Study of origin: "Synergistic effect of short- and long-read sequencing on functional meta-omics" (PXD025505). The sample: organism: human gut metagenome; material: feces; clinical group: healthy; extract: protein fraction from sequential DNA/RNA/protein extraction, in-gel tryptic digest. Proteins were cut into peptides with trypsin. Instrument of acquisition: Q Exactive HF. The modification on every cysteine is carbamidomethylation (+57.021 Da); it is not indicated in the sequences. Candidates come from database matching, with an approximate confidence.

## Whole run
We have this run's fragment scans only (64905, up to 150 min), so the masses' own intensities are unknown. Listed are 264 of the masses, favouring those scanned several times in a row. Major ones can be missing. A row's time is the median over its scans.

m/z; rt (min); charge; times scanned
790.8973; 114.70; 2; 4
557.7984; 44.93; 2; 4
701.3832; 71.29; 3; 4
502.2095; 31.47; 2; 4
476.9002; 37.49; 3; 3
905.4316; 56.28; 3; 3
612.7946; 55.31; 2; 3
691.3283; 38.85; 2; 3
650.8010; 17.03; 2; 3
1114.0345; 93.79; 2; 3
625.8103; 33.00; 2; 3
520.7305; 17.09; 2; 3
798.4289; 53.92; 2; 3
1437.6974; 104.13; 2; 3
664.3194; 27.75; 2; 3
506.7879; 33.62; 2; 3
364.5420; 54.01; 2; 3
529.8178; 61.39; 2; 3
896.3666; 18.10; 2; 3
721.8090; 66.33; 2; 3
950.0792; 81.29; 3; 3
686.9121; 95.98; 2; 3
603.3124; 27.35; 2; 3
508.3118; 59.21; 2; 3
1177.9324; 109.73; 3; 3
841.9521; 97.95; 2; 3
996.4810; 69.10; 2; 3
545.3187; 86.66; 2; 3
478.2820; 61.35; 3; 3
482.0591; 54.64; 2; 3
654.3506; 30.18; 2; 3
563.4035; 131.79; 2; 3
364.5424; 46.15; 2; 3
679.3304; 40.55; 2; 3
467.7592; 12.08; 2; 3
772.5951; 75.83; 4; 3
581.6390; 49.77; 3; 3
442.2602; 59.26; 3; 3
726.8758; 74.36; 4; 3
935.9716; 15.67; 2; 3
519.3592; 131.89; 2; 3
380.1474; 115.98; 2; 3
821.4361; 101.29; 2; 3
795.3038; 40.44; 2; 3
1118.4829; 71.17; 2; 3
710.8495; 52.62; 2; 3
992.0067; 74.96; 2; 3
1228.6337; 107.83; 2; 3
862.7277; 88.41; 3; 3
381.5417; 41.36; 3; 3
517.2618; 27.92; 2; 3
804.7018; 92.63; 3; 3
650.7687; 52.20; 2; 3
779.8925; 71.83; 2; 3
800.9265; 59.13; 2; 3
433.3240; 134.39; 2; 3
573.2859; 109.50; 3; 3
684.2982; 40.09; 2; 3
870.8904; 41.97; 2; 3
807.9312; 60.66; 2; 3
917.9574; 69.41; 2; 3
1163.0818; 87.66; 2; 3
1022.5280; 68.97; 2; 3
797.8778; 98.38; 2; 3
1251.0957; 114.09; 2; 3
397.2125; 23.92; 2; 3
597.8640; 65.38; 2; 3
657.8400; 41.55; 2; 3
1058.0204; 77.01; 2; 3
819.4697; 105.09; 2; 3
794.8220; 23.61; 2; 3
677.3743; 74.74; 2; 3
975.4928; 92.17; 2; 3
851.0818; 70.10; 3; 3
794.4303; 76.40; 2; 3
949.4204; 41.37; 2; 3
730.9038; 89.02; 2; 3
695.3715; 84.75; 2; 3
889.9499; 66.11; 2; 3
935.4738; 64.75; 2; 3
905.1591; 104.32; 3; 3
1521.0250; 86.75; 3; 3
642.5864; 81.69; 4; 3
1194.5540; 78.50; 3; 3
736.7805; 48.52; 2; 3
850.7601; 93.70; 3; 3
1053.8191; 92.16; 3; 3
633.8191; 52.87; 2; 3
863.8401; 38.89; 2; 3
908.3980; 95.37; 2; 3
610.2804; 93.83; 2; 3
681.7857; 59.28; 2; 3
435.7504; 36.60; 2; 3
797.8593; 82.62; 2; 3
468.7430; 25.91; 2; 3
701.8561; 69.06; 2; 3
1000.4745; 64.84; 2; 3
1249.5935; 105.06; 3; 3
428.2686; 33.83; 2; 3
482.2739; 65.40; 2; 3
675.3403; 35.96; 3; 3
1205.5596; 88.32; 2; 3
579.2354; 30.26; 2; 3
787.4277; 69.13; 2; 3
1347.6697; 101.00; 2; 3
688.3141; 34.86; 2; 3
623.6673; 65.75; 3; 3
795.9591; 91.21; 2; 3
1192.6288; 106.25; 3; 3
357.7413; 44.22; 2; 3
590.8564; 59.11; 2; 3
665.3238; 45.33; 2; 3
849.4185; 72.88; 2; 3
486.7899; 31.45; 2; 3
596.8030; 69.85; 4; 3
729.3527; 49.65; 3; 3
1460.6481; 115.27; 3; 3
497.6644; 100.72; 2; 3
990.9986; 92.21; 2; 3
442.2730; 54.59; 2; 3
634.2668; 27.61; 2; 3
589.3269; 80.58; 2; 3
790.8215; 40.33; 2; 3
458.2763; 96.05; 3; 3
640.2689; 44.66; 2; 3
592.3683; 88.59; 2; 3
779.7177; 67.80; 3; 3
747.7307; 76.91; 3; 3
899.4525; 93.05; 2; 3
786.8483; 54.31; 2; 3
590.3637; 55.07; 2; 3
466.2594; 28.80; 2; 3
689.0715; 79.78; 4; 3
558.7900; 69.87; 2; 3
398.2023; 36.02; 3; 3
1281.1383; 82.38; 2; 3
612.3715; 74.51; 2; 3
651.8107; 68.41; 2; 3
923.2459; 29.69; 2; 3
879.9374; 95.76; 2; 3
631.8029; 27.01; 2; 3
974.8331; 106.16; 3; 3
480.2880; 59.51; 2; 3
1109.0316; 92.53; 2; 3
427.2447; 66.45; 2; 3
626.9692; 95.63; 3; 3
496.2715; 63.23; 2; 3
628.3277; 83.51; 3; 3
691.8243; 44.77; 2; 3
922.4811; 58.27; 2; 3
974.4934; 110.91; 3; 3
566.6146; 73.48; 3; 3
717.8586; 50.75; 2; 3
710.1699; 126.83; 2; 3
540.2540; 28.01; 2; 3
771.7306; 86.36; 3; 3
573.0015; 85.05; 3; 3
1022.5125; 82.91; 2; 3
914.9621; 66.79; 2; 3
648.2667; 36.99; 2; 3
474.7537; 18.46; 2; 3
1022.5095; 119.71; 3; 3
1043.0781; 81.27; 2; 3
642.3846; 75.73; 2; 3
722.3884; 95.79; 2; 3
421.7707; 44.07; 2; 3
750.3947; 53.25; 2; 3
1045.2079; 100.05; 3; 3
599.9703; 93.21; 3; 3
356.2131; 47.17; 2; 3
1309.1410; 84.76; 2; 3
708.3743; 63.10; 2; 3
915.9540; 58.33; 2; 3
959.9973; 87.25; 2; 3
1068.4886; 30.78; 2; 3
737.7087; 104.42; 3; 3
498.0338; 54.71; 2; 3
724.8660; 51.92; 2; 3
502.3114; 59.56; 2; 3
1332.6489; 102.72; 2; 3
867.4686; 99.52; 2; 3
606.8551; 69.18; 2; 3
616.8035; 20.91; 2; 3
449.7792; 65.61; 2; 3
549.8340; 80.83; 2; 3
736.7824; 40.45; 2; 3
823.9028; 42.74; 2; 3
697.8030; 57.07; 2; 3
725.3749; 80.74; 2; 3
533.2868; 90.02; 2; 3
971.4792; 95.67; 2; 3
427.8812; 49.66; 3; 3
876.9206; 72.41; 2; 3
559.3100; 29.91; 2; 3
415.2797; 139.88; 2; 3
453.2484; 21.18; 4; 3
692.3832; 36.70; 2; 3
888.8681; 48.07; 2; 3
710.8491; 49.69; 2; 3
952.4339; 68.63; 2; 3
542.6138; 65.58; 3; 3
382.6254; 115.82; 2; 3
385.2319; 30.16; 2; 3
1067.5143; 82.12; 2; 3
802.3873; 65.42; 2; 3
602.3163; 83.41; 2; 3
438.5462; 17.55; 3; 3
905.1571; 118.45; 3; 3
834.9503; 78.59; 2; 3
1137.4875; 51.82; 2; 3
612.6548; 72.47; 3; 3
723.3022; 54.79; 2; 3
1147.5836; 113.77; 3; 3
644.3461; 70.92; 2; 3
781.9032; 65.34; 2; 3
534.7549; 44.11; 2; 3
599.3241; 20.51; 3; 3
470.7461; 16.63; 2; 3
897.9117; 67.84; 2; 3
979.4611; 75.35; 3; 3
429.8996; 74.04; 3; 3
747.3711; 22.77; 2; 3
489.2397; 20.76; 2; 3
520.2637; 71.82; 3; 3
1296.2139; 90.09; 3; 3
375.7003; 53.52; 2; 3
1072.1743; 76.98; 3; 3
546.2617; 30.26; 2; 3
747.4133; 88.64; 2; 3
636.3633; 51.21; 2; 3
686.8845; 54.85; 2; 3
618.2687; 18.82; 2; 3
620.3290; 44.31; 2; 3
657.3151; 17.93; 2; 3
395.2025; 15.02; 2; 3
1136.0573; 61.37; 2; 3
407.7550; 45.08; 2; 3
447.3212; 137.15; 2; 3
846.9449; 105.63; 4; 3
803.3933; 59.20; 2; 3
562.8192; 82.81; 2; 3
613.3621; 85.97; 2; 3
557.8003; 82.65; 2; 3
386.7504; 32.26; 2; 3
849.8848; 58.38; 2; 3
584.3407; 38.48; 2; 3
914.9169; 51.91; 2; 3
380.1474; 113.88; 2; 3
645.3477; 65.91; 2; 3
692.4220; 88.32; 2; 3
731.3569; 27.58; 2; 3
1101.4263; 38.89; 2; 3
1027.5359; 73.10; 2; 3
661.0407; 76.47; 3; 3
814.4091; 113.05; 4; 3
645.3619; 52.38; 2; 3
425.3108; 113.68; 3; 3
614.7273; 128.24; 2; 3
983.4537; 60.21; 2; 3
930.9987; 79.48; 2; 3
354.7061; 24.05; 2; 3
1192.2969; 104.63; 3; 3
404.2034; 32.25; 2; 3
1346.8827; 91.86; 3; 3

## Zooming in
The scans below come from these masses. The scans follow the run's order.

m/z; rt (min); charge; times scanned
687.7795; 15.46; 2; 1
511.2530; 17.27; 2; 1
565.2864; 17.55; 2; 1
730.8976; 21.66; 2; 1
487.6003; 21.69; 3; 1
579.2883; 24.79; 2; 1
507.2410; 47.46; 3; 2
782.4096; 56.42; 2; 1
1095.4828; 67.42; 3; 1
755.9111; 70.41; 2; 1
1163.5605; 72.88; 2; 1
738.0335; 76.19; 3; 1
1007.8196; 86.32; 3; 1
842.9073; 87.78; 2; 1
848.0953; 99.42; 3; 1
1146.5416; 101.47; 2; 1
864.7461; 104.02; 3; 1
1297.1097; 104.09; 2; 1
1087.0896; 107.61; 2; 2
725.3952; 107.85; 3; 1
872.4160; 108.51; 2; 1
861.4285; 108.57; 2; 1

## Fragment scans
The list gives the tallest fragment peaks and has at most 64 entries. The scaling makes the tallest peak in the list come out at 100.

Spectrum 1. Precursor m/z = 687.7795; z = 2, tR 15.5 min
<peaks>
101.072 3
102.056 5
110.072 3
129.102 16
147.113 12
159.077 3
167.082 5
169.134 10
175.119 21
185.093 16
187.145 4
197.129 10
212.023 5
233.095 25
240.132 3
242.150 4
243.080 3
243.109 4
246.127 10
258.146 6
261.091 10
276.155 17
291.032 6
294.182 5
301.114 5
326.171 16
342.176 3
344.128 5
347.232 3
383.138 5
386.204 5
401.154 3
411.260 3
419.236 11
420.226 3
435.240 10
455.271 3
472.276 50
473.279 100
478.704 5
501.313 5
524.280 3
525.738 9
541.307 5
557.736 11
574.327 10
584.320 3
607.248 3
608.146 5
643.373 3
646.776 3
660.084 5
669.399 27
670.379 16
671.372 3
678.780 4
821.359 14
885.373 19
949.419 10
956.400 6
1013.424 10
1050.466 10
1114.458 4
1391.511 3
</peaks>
What each peak is:
* 147.113 = y1
* 435.240 = y3
* 885.373 = y7
* 956.400 = y8
* 478.704 = y8++
* 1013.424 = y9
* 1114.458 = y10
* 557.736 = y10++
* 261.091 = b2
* 129.102 = y1-H2O
* 949.419 = y9-CH4SO
* 1050.466 = y10-CH4SO
* 525.738 = y10-CH4SO++
* 243.080 = b2-H2O
* 344.128 = b3-H2O
* 401.154 = b4-H2O
* 102.056 = a1
* 233.095 = a2
* 678.780 = precursor-H2O++
Candidate peptides:
* EMTGAGMM[Oxidation]DCKK (0.60)
* EMTGAGM[Oxidation]MDCKK (0.40)
The fragments leave the site open.

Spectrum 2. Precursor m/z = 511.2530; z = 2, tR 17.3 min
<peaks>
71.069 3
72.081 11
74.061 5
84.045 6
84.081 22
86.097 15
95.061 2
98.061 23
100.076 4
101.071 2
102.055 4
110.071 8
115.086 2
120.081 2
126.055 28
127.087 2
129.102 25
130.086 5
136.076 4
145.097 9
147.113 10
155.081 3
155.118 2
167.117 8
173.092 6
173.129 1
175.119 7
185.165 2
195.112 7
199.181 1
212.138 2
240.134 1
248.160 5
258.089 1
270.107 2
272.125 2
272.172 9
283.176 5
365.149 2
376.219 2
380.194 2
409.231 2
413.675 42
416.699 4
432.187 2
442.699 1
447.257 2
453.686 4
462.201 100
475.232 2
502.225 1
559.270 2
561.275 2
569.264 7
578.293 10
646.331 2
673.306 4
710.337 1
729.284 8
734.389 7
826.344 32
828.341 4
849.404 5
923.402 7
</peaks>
What each peak is:
* 147.113 = y1
* 248.160 = y2
* 376.219 = y3
* 447.257 = y4
* 578.293 = y5
* 734.389 = y7
* 849.404 = y8
* 173.092 = b2
* 129.102 = y1-H2O
* 130.086 = y1-NH3
* 561.275 = y5-NH3
* 416.699 = y8-NH3++
* 155.081 = b2-H2O
* 270.107 = b3-H2O
* 145.097 = a2
* 72.081 = Imm-V
* 74.061 = Imm-T
* 84.045 = Imm-Q-NH3
* 84.081 = Imm-K-NH3
* 101.071 = Imm-Q
Candidate peptides:
* ATDGVMAQTK (0.99)

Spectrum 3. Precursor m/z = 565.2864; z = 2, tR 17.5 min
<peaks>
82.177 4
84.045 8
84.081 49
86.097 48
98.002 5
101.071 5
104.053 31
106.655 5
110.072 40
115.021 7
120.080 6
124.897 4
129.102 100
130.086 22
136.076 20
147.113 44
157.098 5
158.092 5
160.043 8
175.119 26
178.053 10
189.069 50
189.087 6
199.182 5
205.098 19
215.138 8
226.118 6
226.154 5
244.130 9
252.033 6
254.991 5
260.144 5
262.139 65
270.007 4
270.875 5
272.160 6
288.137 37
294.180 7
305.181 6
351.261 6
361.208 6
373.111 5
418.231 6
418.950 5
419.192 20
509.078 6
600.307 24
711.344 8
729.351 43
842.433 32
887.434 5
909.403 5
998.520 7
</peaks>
What each peak is:
* 147.113 = y1
* 305.181 = y3
* 600.307 = y6
* 729.351 = y7
* 842.433 = y8
* 998.520 = y10
* 189.069 = b2
* 288.137 = b3
* 129.102 = y1-H2O
* 130.086 = y1-NH3
* 711.344 = y7-H2O
* 260.144 = a3
* 157.098 = internal GV
* 84.045 = Imm-E-H2O
* 84.081 = Imm-K-NH3
* 86.097 = Imm-L/I
* 104.053 = Imm-M
* 110.072 = Imm-H
Candidate peptides:
* MGVIEGTHSAK (0.99)

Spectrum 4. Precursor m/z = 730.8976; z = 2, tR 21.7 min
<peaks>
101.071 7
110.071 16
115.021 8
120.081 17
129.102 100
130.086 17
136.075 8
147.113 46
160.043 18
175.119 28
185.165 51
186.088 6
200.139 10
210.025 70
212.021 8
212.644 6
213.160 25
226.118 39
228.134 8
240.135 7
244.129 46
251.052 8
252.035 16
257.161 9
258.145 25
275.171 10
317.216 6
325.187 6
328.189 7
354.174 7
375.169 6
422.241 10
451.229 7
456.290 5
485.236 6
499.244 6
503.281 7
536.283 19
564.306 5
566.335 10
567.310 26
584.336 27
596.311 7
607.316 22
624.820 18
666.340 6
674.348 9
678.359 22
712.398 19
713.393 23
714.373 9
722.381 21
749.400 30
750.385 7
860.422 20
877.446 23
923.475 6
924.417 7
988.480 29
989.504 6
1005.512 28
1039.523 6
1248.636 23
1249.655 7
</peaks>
What each peak is:
* 147.113 = y1
* 275.171 = y2
* 422.241 = y3
* 536.283 = y4
* 607.316 = y5
* 678.359 = y6
* 749.400 = y7
* 877.446 = y8
* 1005.512 = y9
* 567.310 = y10++
* 1248.636 = y11
* 624.820 = y11++
* 674.348 = y12++
* 213.160 = b2
* 328.189 = b3
* 456.290 = b4
* 584.336 = b5
* 712.398 = b6
* 129.102 = y1-H2O
* 130.086 = y1-NH3
* 257.161 = y2-H2O
* 258.145 = y2-NH3
* 860.422 = y8-NH3
* 988.480 = y9-NH3
* 566.335 = b5-H2O
* 185.165 = a2
* 722.381 = precursor-NH3++
* 186.088 = internal AN
* 244.129 = internal DK
* 101.071 = Imm-Q
* 120.081 = Imm-F
Candidate peptides:
* LVDKQQAAANFQK (0.50)
* IVDKQQAAANFQK (0.50)
I/L variants: identical fragment masses.

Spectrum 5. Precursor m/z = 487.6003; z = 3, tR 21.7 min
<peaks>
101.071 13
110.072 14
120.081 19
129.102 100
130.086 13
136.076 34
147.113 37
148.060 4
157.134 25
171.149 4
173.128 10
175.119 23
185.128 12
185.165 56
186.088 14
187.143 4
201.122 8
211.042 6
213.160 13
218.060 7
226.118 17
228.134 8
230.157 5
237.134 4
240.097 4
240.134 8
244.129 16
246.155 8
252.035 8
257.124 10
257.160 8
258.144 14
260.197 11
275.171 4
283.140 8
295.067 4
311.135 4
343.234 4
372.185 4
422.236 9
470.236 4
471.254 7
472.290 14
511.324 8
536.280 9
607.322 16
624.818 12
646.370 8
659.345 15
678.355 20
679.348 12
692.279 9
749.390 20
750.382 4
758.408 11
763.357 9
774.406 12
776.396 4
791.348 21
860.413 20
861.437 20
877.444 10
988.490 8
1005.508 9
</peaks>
What each peak is:
* 147.113 = y1
* 275.171 = y2
* 422.236 = y3
* 536.280 = y4
* 607.322 = y5
* 678.355 = y6
* 749.390 = y7
* 877.444 = y8
* 1005.508 = y9
* 624.818 = y11++
* 213.160 = b2
* 129.102 = y1-H2O
* 130.086 = y1-NH3
* 257.160 = y2-H2O
* 258.144 = y2-NH3
* 860.413 = y8-NH3
* 988.490 = y9-NH3
* 185.165 = a2
* 257.124 = internal AAN
* 372.185 = internal DKQ
* 471.254 = internal VDKQ
* 101.071 = Imm-Q
* 120.081 = Imm-F
Candidate peptides:
* LVDKQQAAANFQK (0.50)
* IVDKQQAAANFQK (0.50)
I/L variants: identical fragment masses.

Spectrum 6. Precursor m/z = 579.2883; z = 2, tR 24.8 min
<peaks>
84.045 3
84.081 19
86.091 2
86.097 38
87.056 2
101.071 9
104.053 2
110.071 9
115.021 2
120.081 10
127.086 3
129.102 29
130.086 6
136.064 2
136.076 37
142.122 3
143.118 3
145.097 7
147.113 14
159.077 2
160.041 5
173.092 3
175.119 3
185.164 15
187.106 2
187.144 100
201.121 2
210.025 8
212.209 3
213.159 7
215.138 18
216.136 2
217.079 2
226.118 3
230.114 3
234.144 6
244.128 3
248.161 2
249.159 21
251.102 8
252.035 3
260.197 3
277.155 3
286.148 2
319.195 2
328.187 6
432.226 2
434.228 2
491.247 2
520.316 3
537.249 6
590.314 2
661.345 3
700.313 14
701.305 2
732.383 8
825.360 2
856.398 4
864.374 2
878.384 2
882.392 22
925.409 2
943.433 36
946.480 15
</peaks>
What each peak is:
* 147.113 = y1
* 234.144 = y2
* 537.249 = y5
* 700.313 = y6
* 856.398 = y8
* 943.433 = y9
* 215.138 = b2
* 129.102 = y1-H2O
* 130.086 = y1-NH3
* 216.136 = y2-H2O
* 187.144 = a2
* 201.121 = internal IS
* 226.118 = internal SGV-H2O
* 244.128 = internal SGV
* 251.102 = internal YS
* 84.045 = Imm-E-H2O
* 84.081 = Imm-K-NH3
* 86.097 = Imm-L/I
* 136.076 = Imm-Y
Candidate peptides:
* TISGVYSSESK (0.99)
Likely also present: LVDVAAAEKDK, 2+, precursor 579.82. Ions: b2 213.159, b3 328.187, y5 590.314, y6 661.345, y7 732.383, y9 946.480

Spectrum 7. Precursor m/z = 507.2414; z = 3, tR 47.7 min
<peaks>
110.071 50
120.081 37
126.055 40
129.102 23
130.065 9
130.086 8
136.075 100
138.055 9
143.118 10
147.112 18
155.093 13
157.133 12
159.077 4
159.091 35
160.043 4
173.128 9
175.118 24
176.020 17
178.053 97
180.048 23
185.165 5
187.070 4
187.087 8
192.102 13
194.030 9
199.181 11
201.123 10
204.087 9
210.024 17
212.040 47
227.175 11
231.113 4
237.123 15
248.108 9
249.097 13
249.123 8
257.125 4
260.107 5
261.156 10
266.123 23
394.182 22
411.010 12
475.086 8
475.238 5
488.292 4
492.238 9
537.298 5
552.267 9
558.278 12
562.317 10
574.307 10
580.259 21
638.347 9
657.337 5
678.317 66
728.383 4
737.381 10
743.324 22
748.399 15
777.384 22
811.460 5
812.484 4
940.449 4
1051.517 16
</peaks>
What each peak is: nothing assigned
Candidate peptides: none found

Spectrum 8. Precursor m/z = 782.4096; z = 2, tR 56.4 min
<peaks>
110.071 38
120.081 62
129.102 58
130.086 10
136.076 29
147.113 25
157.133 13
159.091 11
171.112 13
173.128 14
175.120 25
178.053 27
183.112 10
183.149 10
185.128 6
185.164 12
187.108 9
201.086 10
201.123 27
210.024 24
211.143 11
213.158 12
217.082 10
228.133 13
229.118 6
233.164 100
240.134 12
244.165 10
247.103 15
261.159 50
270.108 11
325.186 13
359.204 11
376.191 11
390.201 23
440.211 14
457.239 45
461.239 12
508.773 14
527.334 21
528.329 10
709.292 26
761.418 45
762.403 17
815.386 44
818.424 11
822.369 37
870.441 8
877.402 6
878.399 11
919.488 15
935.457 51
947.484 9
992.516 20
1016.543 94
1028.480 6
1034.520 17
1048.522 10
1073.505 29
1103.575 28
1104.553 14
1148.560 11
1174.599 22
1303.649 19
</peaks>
What each peak is:
* 147.113 = y1
* 761.418 = y7
* 919.488 = y9
* 1016.543 = y10
* 508.773 = y10++
* 1103.575 = y11
* 1174.599 = y12
* 1303.649 = y13
* 261.159 = b2
* 390.201 = b3
* 461.239 = b4
* 129.102 = y1-H2O
* 130.086 = y1-NH3
* 233.164 = a2
* 120.081 = Imm-F
Candidate peptides:
* FIEASPSAPMTSVVK (0.99)

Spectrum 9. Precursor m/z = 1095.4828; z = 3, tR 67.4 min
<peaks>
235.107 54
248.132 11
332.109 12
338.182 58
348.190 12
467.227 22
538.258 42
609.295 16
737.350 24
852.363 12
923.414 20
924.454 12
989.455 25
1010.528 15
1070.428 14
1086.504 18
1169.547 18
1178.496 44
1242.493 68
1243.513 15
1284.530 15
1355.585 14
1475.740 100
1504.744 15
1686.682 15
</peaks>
What each peak is:
* 338.182 = y2
* 467.227 = y3
* 538.258 = y4
* 609.295 = y5
* 737.350 = y6
* 923.414 = y8
* 1242.493 = y11
* 1355.585 = y12
* 1686.682 = y15
* 235.107 = b2
* 348.190 = b3
* 1284.530 = b11
* 1178.496 = y11-CH4SO
* 332.109 = internal TDD
Candidate peptides:
* AYIYNDEKGDDITVTDDLGDM[Oxidation]ADQAAEYR picked at isotope +1 (0.90)

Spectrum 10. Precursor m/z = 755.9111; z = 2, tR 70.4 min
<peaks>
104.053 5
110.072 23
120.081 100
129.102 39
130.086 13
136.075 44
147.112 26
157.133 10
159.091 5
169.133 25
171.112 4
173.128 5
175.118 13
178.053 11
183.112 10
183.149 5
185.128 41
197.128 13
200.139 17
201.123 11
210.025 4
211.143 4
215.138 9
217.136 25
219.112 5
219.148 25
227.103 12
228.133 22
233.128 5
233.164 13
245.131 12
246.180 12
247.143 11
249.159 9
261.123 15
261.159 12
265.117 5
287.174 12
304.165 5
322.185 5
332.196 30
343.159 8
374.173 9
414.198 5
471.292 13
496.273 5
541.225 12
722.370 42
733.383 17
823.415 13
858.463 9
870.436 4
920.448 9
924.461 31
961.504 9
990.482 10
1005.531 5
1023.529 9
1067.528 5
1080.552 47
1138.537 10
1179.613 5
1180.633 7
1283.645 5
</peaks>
What each peak is:
* 147.112 = y1
* 496.273 = y4
* 722.370 = y6
* 823.415 = y7
* 924.461 = y8
* 1023.529 = y9
* 1080.552 = y10
* 1179.613 = y11
* 185.128 = b2
* 332.196 = b3
* 129.102 = y1-H2O
* 130.086 = y1-NH3
* 1005.531 = y9-H2O
* 157.133 = a2
* 304.165 = internal FVG
* 120.081 = Imm-F
Candidate peptides:
* IAFVGVTTPETFTK (0.99)

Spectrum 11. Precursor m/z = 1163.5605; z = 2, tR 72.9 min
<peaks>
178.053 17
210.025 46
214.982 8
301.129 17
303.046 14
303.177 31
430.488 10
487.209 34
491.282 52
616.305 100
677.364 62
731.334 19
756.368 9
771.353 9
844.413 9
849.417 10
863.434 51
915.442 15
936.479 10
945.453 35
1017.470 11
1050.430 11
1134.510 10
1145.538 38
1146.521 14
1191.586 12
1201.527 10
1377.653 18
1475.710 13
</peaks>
What each peak is:
* 303.177 = y3
* 616.305 = y6
* 731.334 = y7
* 844.413 = y8
* 915.442 = y9
* 1191.586 = y11
* 1377.653 = y12
* 1134.510 = b9
* 945.453 = b16-H2O++
* 487.209 = internal EDNK
Candidate peptides:
* LYQGEDNKWYIALDPTDAGR picked at isotope +1 (0.90)

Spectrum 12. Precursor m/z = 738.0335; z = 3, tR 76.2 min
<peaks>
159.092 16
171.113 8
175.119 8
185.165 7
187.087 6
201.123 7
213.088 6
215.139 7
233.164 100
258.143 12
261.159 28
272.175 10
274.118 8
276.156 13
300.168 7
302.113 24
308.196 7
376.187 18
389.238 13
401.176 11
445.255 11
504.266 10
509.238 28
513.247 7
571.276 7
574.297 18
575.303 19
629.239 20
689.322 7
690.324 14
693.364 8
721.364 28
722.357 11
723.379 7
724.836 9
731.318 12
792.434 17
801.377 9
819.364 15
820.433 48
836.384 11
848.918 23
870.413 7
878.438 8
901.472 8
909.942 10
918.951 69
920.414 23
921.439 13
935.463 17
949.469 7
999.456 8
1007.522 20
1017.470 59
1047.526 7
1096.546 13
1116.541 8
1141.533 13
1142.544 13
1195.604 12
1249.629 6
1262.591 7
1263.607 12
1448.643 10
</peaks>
What each peak is:
* 276.156 = y2
* 389.238 = y3
* 504.266 = y4
* 575.303 = y5
* 690.324 = y6
* 819.364 = y7
* 920.414 = y8
* 1017.470 = y9
* 509.238 = y9++
* 1116.541 = y10
* 1263.607 = y11
* 870.413 = y15++
* 918.951 = y16++
* 261.159 = b2
* 376.187 = b3
* 820.433 = b7
* 949.469 = b8
* 1096.546 = b9
* 1195.604 = b10
* 258.143 = y2-H2O
* 999.456 = y9-H2O
* 909.942 = y16-H2O++
* 233.164 = a2
* 792.434 = a7
* 213.088 = internal DP
* 308.196 = internal PPL
* 445.255 = internal PPLH
* 513.247 = internal HEFV
* 574.297 = internal PPLHE
* 629.239 = internal PTEDAD
* 721.364 = internal PPLHEF
* 723.379 = internal PLHEFV
Candidate peptides:
* FLDPPLHEFVPTEDADIEK (0.99)

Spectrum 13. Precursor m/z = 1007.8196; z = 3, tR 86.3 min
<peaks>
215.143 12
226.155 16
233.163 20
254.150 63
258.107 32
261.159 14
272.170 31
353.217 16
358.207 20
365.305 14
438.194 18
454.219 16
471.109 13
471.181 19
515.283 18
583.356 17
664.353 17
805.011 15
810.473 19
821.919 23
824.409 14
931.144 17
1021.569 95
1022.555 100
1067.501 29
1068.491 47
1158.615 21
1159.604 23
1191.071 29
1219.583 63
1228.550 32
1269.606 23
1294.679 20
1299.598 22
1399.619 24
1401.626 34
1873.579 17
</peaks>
What each peak is: nothing assigned
Candidate peptides: unassigned

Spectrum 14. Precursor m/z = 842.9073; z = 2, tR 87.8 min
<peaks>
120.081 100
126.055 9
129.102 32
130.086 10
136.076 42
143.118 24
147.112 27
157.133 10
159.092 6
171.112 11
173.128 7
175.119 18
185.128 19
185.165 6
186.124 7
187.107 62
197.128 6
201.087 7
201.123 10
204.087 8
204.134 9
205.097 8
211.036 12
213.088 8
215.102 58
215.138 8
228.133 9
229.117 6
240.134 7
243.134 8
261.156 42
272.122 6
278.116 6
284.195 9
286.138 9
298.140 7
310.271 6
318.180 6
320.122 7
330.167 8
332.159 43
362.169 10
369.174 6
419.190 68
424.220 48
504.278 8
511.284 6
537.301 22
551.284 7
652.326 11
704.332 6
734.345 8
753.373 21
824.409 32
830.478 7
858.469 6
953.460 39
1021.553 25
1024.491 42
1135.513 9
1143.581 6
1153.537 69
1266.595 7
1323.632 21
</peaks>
What each peak is:
* 147.112 = y1
* 204.134 = y2
* 261.156 = y3
* 424.220 = y4
* 537.301 = y5
* 652.326 = y6
* 753.373 = y7
* 824.409 = y8
* 953.460 = y9
* 1024.491 = y10
* 1153.537 = y11
* 1323.632 = y13
* 215.102 = b2
* 362.169 = b3
* 419.190 = b4
* 129.102 = y1-H2O
* 130.086 = y1-NH3
* 186.124 = y2-H2O
* 1135.513 = y11-H2O
* 187.107 = a2
* 143.118 = internal GI-CO
* 171.112 = internal GI
* 201.087 = internal EA
* 201.123 = internal DI-CO
* 205.097 = internal FG
* 215.138 = internal IE-CO
* 229.117 = internal DI
* 243.134 = internal IE
* 272.122 = internal AEA
* 318.180 = internal FGI
* 330.167 = internal TDI
* 120.081 = Imm-F
* 136.076 = Imm-Y
Candidate peptides:
* DVFGIEAEATDIYGGK (0.99)

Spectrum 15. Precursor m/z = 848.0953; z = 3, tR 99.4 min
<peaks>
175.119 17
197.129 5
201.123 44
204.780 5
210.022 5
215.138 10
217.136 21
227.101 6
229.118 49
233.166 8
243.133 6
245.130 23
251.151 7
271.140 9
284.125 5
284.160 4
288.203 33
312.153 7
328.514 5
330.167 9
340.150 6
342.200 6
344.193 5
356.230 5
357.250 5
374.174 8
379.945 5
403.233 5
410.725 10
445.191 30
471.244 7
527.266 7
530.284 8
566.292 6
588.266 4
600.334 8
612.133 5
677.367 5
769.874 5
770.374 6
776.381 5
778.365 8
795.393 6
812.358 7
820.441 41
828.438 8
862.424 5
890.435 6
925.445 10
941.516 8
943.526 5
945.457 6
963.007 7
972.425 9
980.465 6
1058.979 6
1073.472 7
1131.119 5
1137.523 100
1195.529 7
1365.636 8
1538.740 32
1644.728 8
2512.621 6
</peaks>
What each peak is:
* 175.119 = y1
* 527.266 = y4
* 820.441 = y7
* 410.725 = y7++
* 1538.740 = y13
* 769.874 = y13++
* 245.130 = b2
* 374.174 = b3
* 217.136 = a2
* 271.140 = internal GNV
* 588.266 = internal PFVDE
* 770.374 = y13++ 13C
Candidate peptides:
* LMEFLGNVVPFVDEMPPVHNTR picked at isotope +1 (0.85)

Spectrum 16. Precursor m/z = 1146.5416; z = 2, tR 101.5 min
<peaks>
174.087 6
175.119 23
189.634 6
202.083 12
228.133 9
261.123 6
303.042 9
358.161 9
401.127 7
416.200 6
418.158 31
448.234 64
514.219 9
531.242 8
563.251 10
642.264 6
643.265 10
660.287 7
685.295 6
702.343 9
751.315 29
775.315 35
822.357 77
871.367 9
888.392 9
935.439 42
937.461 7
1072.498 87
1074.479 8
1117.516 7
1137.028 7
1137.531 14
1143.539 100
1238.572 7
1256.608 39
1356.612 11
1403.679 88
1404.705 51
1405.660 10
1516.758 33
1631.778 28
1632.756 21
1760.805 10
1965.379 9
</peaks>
What each peak is:
* 175.119 = y1
* 448.234 = y4
* 563.251 = y5
* 751.315 = y7
* 822.357 = y8
* 935.439 = y9
* 1072.498 = y10
* 1143.539 = y11
* 1256.608 = y12
* 1403.679 = y13
* 702.343 = y13++
* 1516.758 = y14
* 1631.778 = y15
* 937.461 = y17++
* 202.083 = b2
* 418.158 = b4
* 531.242 = b5
* 660.287 = b6
* 775.315 = b7
* 888.392 = b8
* 401.127 = b4-NH3
* 514.219 = b5-NH3
* 642.264 = b6-H2O
* 643.265 = b6-NH3
* 871.367 = b8-NH3
* 174.087 = a2
* 1137.028 = precursor-H2O++
* 1137.531 = precursor-NH3++
* 358.161 = internal DLE
Candidate peptides:
* NSTDLEDIFIAHIAGMDAMAR picked at isotope +1 (0.99)

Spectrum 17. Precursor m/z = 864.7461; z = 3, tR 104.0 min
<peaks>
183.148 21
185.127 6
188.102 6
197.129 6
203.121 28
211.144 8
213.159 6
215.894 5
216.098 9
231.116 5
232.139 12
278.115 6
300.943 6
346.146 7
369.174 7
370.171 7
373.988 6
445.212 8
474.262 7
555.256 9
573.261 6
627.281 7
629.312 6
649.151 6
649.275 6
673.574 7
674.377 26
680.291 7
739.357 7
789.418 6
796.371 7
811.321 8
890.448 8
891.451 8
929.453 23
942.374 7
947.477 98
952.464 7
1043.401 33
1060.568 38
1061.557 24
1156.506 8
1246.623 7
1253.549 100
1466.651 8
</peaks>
What each peak is:
* 680.291 = y5
* 811.321 = y6
* 942.374 = y7
* 1043.401 = y8
* 1156.506 = y9
* 1253.549 = y10
* 627.281 = y10++
* 1466.651 = y13
* 216.098 = b2
* 370.171 = b4-H2O
* 188.102 = a2
* 369.174 = internal PAAE
* 555.256 = internal PAAEW
Candidate peptides:
* NTTAPAAEWIAGGVPITMMMNMER (0.90)

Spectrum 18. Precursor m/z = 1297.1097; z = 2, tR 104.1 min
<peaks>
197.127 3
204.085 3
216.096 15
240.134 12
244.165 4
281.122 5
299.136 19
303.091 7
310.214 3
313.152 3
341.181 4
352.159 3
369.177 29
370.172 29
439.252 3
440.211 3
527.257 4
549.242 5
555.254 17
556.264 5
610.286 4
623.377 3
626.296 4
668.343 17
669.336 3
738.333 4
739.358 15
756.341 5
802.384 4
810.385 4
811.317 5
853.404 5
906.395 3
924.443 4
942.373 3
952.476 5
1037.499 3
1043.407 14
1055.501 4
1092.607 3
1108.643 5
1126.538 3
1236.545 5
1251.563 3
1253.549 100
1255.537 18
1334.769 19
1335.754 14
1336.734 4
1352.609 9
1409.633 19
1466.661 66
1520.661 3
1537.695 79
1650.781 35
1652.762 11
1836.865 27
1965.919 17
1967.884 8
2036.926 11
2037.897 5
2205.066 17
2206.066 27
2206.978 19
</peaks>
What each peak is:
* 549.242 = y4
* 811.317 = y6
* 942.373 = y7
* 1043.407 = y8
* 1253.549 = y10
* 1352.609 = y11
* 1409.633 = y12
* 1466.661 = y13
* 1537.695 = y14
* 1650.781 = y15
* 1836.865 = y16
* 1965.919 = y17
* 2036.926 = y18
* 2205.066 = y20
* 216.096 = b2
* 556.264 = b6
* 756.341 = b8
* 1055.501 = b10
* 1126.538 = b11
* 1236.545 = y10-NH3
* 1520.661 = y14-NH3
* 299.136 = b3-H2O
* 370.172 = b4-H2O
* 610.286 = b7-NH3
* 738.333 = b8-H2O
* 1037.499 = b10-H2O
* 197.127 = internal VP
* 240.134 = internal APA
* 341.181 = internal TAPA
* 369.177 = internal PAAE
* 555.254 = internal PAAEW
* 2206.066 = y20 13C
Candidate peptides:
* NTTAPAAEWIAGGVPITMMMNMER picked at isotope +1 (0.99)

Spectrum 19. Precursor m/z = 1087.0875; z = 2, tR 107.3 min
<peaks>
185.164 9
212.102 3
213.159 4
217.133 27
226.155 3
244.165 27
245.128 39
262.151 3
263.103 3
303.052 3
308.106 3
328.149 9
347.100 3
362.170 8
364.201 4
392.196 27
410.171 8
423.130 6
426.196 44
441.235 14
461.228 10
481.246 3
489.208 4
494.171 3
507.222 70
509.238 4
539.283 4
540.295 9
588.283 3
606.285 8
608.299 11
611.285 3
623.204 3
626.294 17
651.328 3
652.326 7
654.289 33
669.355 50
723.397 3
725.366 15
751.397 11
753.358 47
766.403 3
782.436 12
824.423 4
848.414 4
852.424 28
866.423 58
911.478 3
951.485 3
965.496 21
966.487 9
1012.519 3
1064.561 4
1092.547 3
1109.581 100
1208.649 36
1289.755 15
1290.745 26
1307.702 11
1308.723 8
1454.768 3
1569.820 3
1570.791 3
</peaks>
What each peak is:
* 244.165 = y2
* 669.355 = y6
* 782.436 = y7
* 911.478 = y8
* 1012.519 = y9
* 1109.581 = y10
* 1208.649 = y11
* 1307.702 = y12
* 1454.768 = y13
* 1569.820 = y14
* 213.159 = b2
* 866.423 = b7
* 965.496 = b8
* 1064.561 = b9
* 226.155 = y2-H2O
* 441.235 = y4-NH3
* 652.326 = y6-NH3
* 1092.547 = y10-NH3
* 848.414 = b7-H2O
* 185.164 = a2
* 328.149 = internal PTE
* 362.170 = internal DFV
* 392.196 = internal PFF
* 410.171 = internal FFD
* 426.196 = internal PNVD
* 507.222 = internal PFFD
* 509.238 = internal FDFV
* 654.289 = internal PFFDF
* 753.358 = internal PFFDFV
Candidate peptides:
* VIPFFDFVVPTELPNVDPK (0.99)

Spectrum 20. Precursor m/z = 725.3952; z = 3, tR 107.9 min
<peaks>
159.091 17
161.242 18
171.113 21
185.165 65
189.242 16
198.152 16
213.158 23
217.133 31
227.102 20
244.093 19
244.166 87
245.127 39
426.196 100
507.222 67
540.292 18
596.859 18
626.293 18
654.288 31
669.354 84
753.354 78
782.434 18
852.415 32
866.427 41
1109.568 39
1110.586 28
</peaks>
What each peak is:
* 244.166 = y2
* 669.354 = y6
* 782.434 = y7
* 1109.568 = y10
* 213.158 = b2
* 866.427 = b7
* 185.165 = a2
* 426.196 = internal PNVD
* 507.222 = internal PFFD
* 654.288 = internal PFFDF
* 753.354 = internal PFFDFV
Candidate peptides:
* VIPFFDFVVPTELPNVDPK picked at isotope +1 (0.90)

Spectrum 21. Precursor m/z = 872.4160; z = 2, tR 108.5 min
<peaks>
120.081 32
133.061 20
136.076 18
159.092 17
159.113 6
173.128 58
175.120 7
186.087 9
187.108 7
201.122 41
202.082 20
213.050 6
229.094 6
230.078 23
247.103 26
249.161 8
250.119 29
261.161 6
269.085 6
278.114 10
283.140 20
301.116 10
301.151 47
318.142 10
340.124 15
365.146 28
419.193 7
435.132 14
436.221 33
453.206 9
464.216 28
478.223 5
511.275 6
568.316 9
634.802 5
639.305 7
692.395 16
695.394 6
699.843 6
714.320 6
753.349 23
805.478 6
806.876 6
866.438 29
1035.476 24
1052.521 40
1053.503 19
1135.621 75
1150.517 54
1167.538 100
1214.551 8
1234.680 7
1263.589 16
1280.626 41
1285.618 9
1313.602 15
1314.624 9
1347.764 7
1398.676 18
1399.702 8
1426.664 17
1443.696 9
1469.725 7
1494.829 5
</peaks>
What each peak is: nothing assigned
Candidate peptides: unidentified

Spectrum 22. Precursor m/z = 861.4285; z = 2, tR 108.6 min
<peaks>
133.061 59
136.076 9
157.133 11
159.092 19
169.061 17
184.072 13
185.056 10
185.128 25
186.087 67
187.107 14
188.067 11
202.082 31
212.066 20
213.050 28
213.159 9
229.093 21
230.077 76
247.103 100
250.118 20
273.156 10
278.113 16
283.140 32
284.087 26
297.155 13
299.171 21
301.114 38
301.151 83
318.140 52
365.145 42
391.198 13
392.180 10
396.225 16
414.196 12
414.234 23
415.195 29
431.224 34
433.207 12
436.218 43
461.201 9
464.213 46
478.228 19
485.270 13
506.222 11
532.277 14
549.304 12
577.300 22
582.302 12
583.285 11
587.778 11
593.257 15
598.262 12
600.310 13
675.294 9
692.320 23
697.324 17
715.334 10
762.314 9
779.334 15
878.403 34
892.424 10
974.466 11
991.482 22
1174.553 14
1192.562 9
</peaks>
What each peak is:
* 133.061 = y1
* 247.103 = y2
* 318.140 = y3
* 431.224 = y4
* 187.107 = b2
* 301.151 = b3
* 464.213 = b4
* 577.300 = b5
* 692.320 = b6
* 878.403 = b7
* 991.482 = b8
* 1192.562 = b10
* 229.093 = y2-H2O
* 230.077 = y2-NH3
* 301.114 = y3-NH3
* 414.196 = y4-NH3
* 283.140 = b3-H2O
* 675.294 = b6-NH3
* 974.466 = b8-NH3
* 1174.553 = b10-H2O
* 273.156 = a3
* 436.218 = a4
* 549.304 = a5
* 157.133 = internal IA-CO
* 184.072 = internal SN-H2O
* 185.128 = internal IA
* 186.087 = internal AN
* 202.082 = internal SN
* 213.159 = internal VI
* 250.118 = internal NY-CO
* 278.113 = internal NY
* 299.171 = internal IAN
* 365.145 = internal SNY
* 391.198 = internal NYI
* 392.180 = internal YID
* 414.234 = internal INSV
* 415.195 = internal IDW
* 478.228 = internal SNYI
* 506.222 = internal NYID
* 136.076 = Imm-Y
* 159.092 = Imm-W
Candidate peptides:
* VSNYIDWINSVIANN (0.99)

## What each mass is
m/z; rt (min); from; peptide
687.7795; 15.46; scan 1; EMTGAGMM[Oxidation]DCKK (site uncertain)
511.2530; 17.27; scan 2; ATDGVMAQTK
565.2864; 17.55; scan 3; MGVIEGTHSAK
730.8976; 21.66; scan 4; LVDKQQAAANFQK (I or L uncertain)
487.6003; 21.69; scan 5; LVDKQQAAANFQK (I or L uncertain)
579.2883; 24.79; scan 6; TISGVYSSESK
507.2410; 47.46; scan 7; unknown
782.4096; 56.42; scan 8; FIEASPSAPMTSVVK
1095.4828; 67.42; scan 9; AYIYNDEKGDDITVTDDLGDM[Oxidation]ADQAAEYR picked at isotope +1
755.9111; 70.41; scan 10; IAFVGVTTPETFTK
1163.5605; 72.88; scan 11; LYQGEDNKWYIALDPTDAGR picked at isotope +1
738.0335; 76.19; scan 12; FLDPPLHEFVPTEDADIEK
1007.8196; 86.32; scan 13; unknown
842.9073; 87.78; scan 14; DVFGIEAEATDIYGGK
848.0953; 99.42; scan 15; LMEFLGNVVPFVDEMPPVHNTR picked at isotope +1
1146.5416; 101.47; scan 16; NSTDLEDIFIAHIAGMDAMAR picked at isotope +1
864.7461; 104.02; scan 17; NTTAPAAEWIAGGVPITMMMNMER
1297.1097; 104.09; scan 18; NTTAPAAEWIAGGVPITMMMNMER picked at isotope +1
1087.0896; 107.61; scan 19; VIPFFDFVVPTELPNVDPK
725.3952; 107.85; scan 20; VIPFFDFVVPTELPNVDPK picked at isotope +1
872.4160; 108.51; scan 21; unknown
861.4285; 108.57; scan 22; VSNYIDWINSVIANN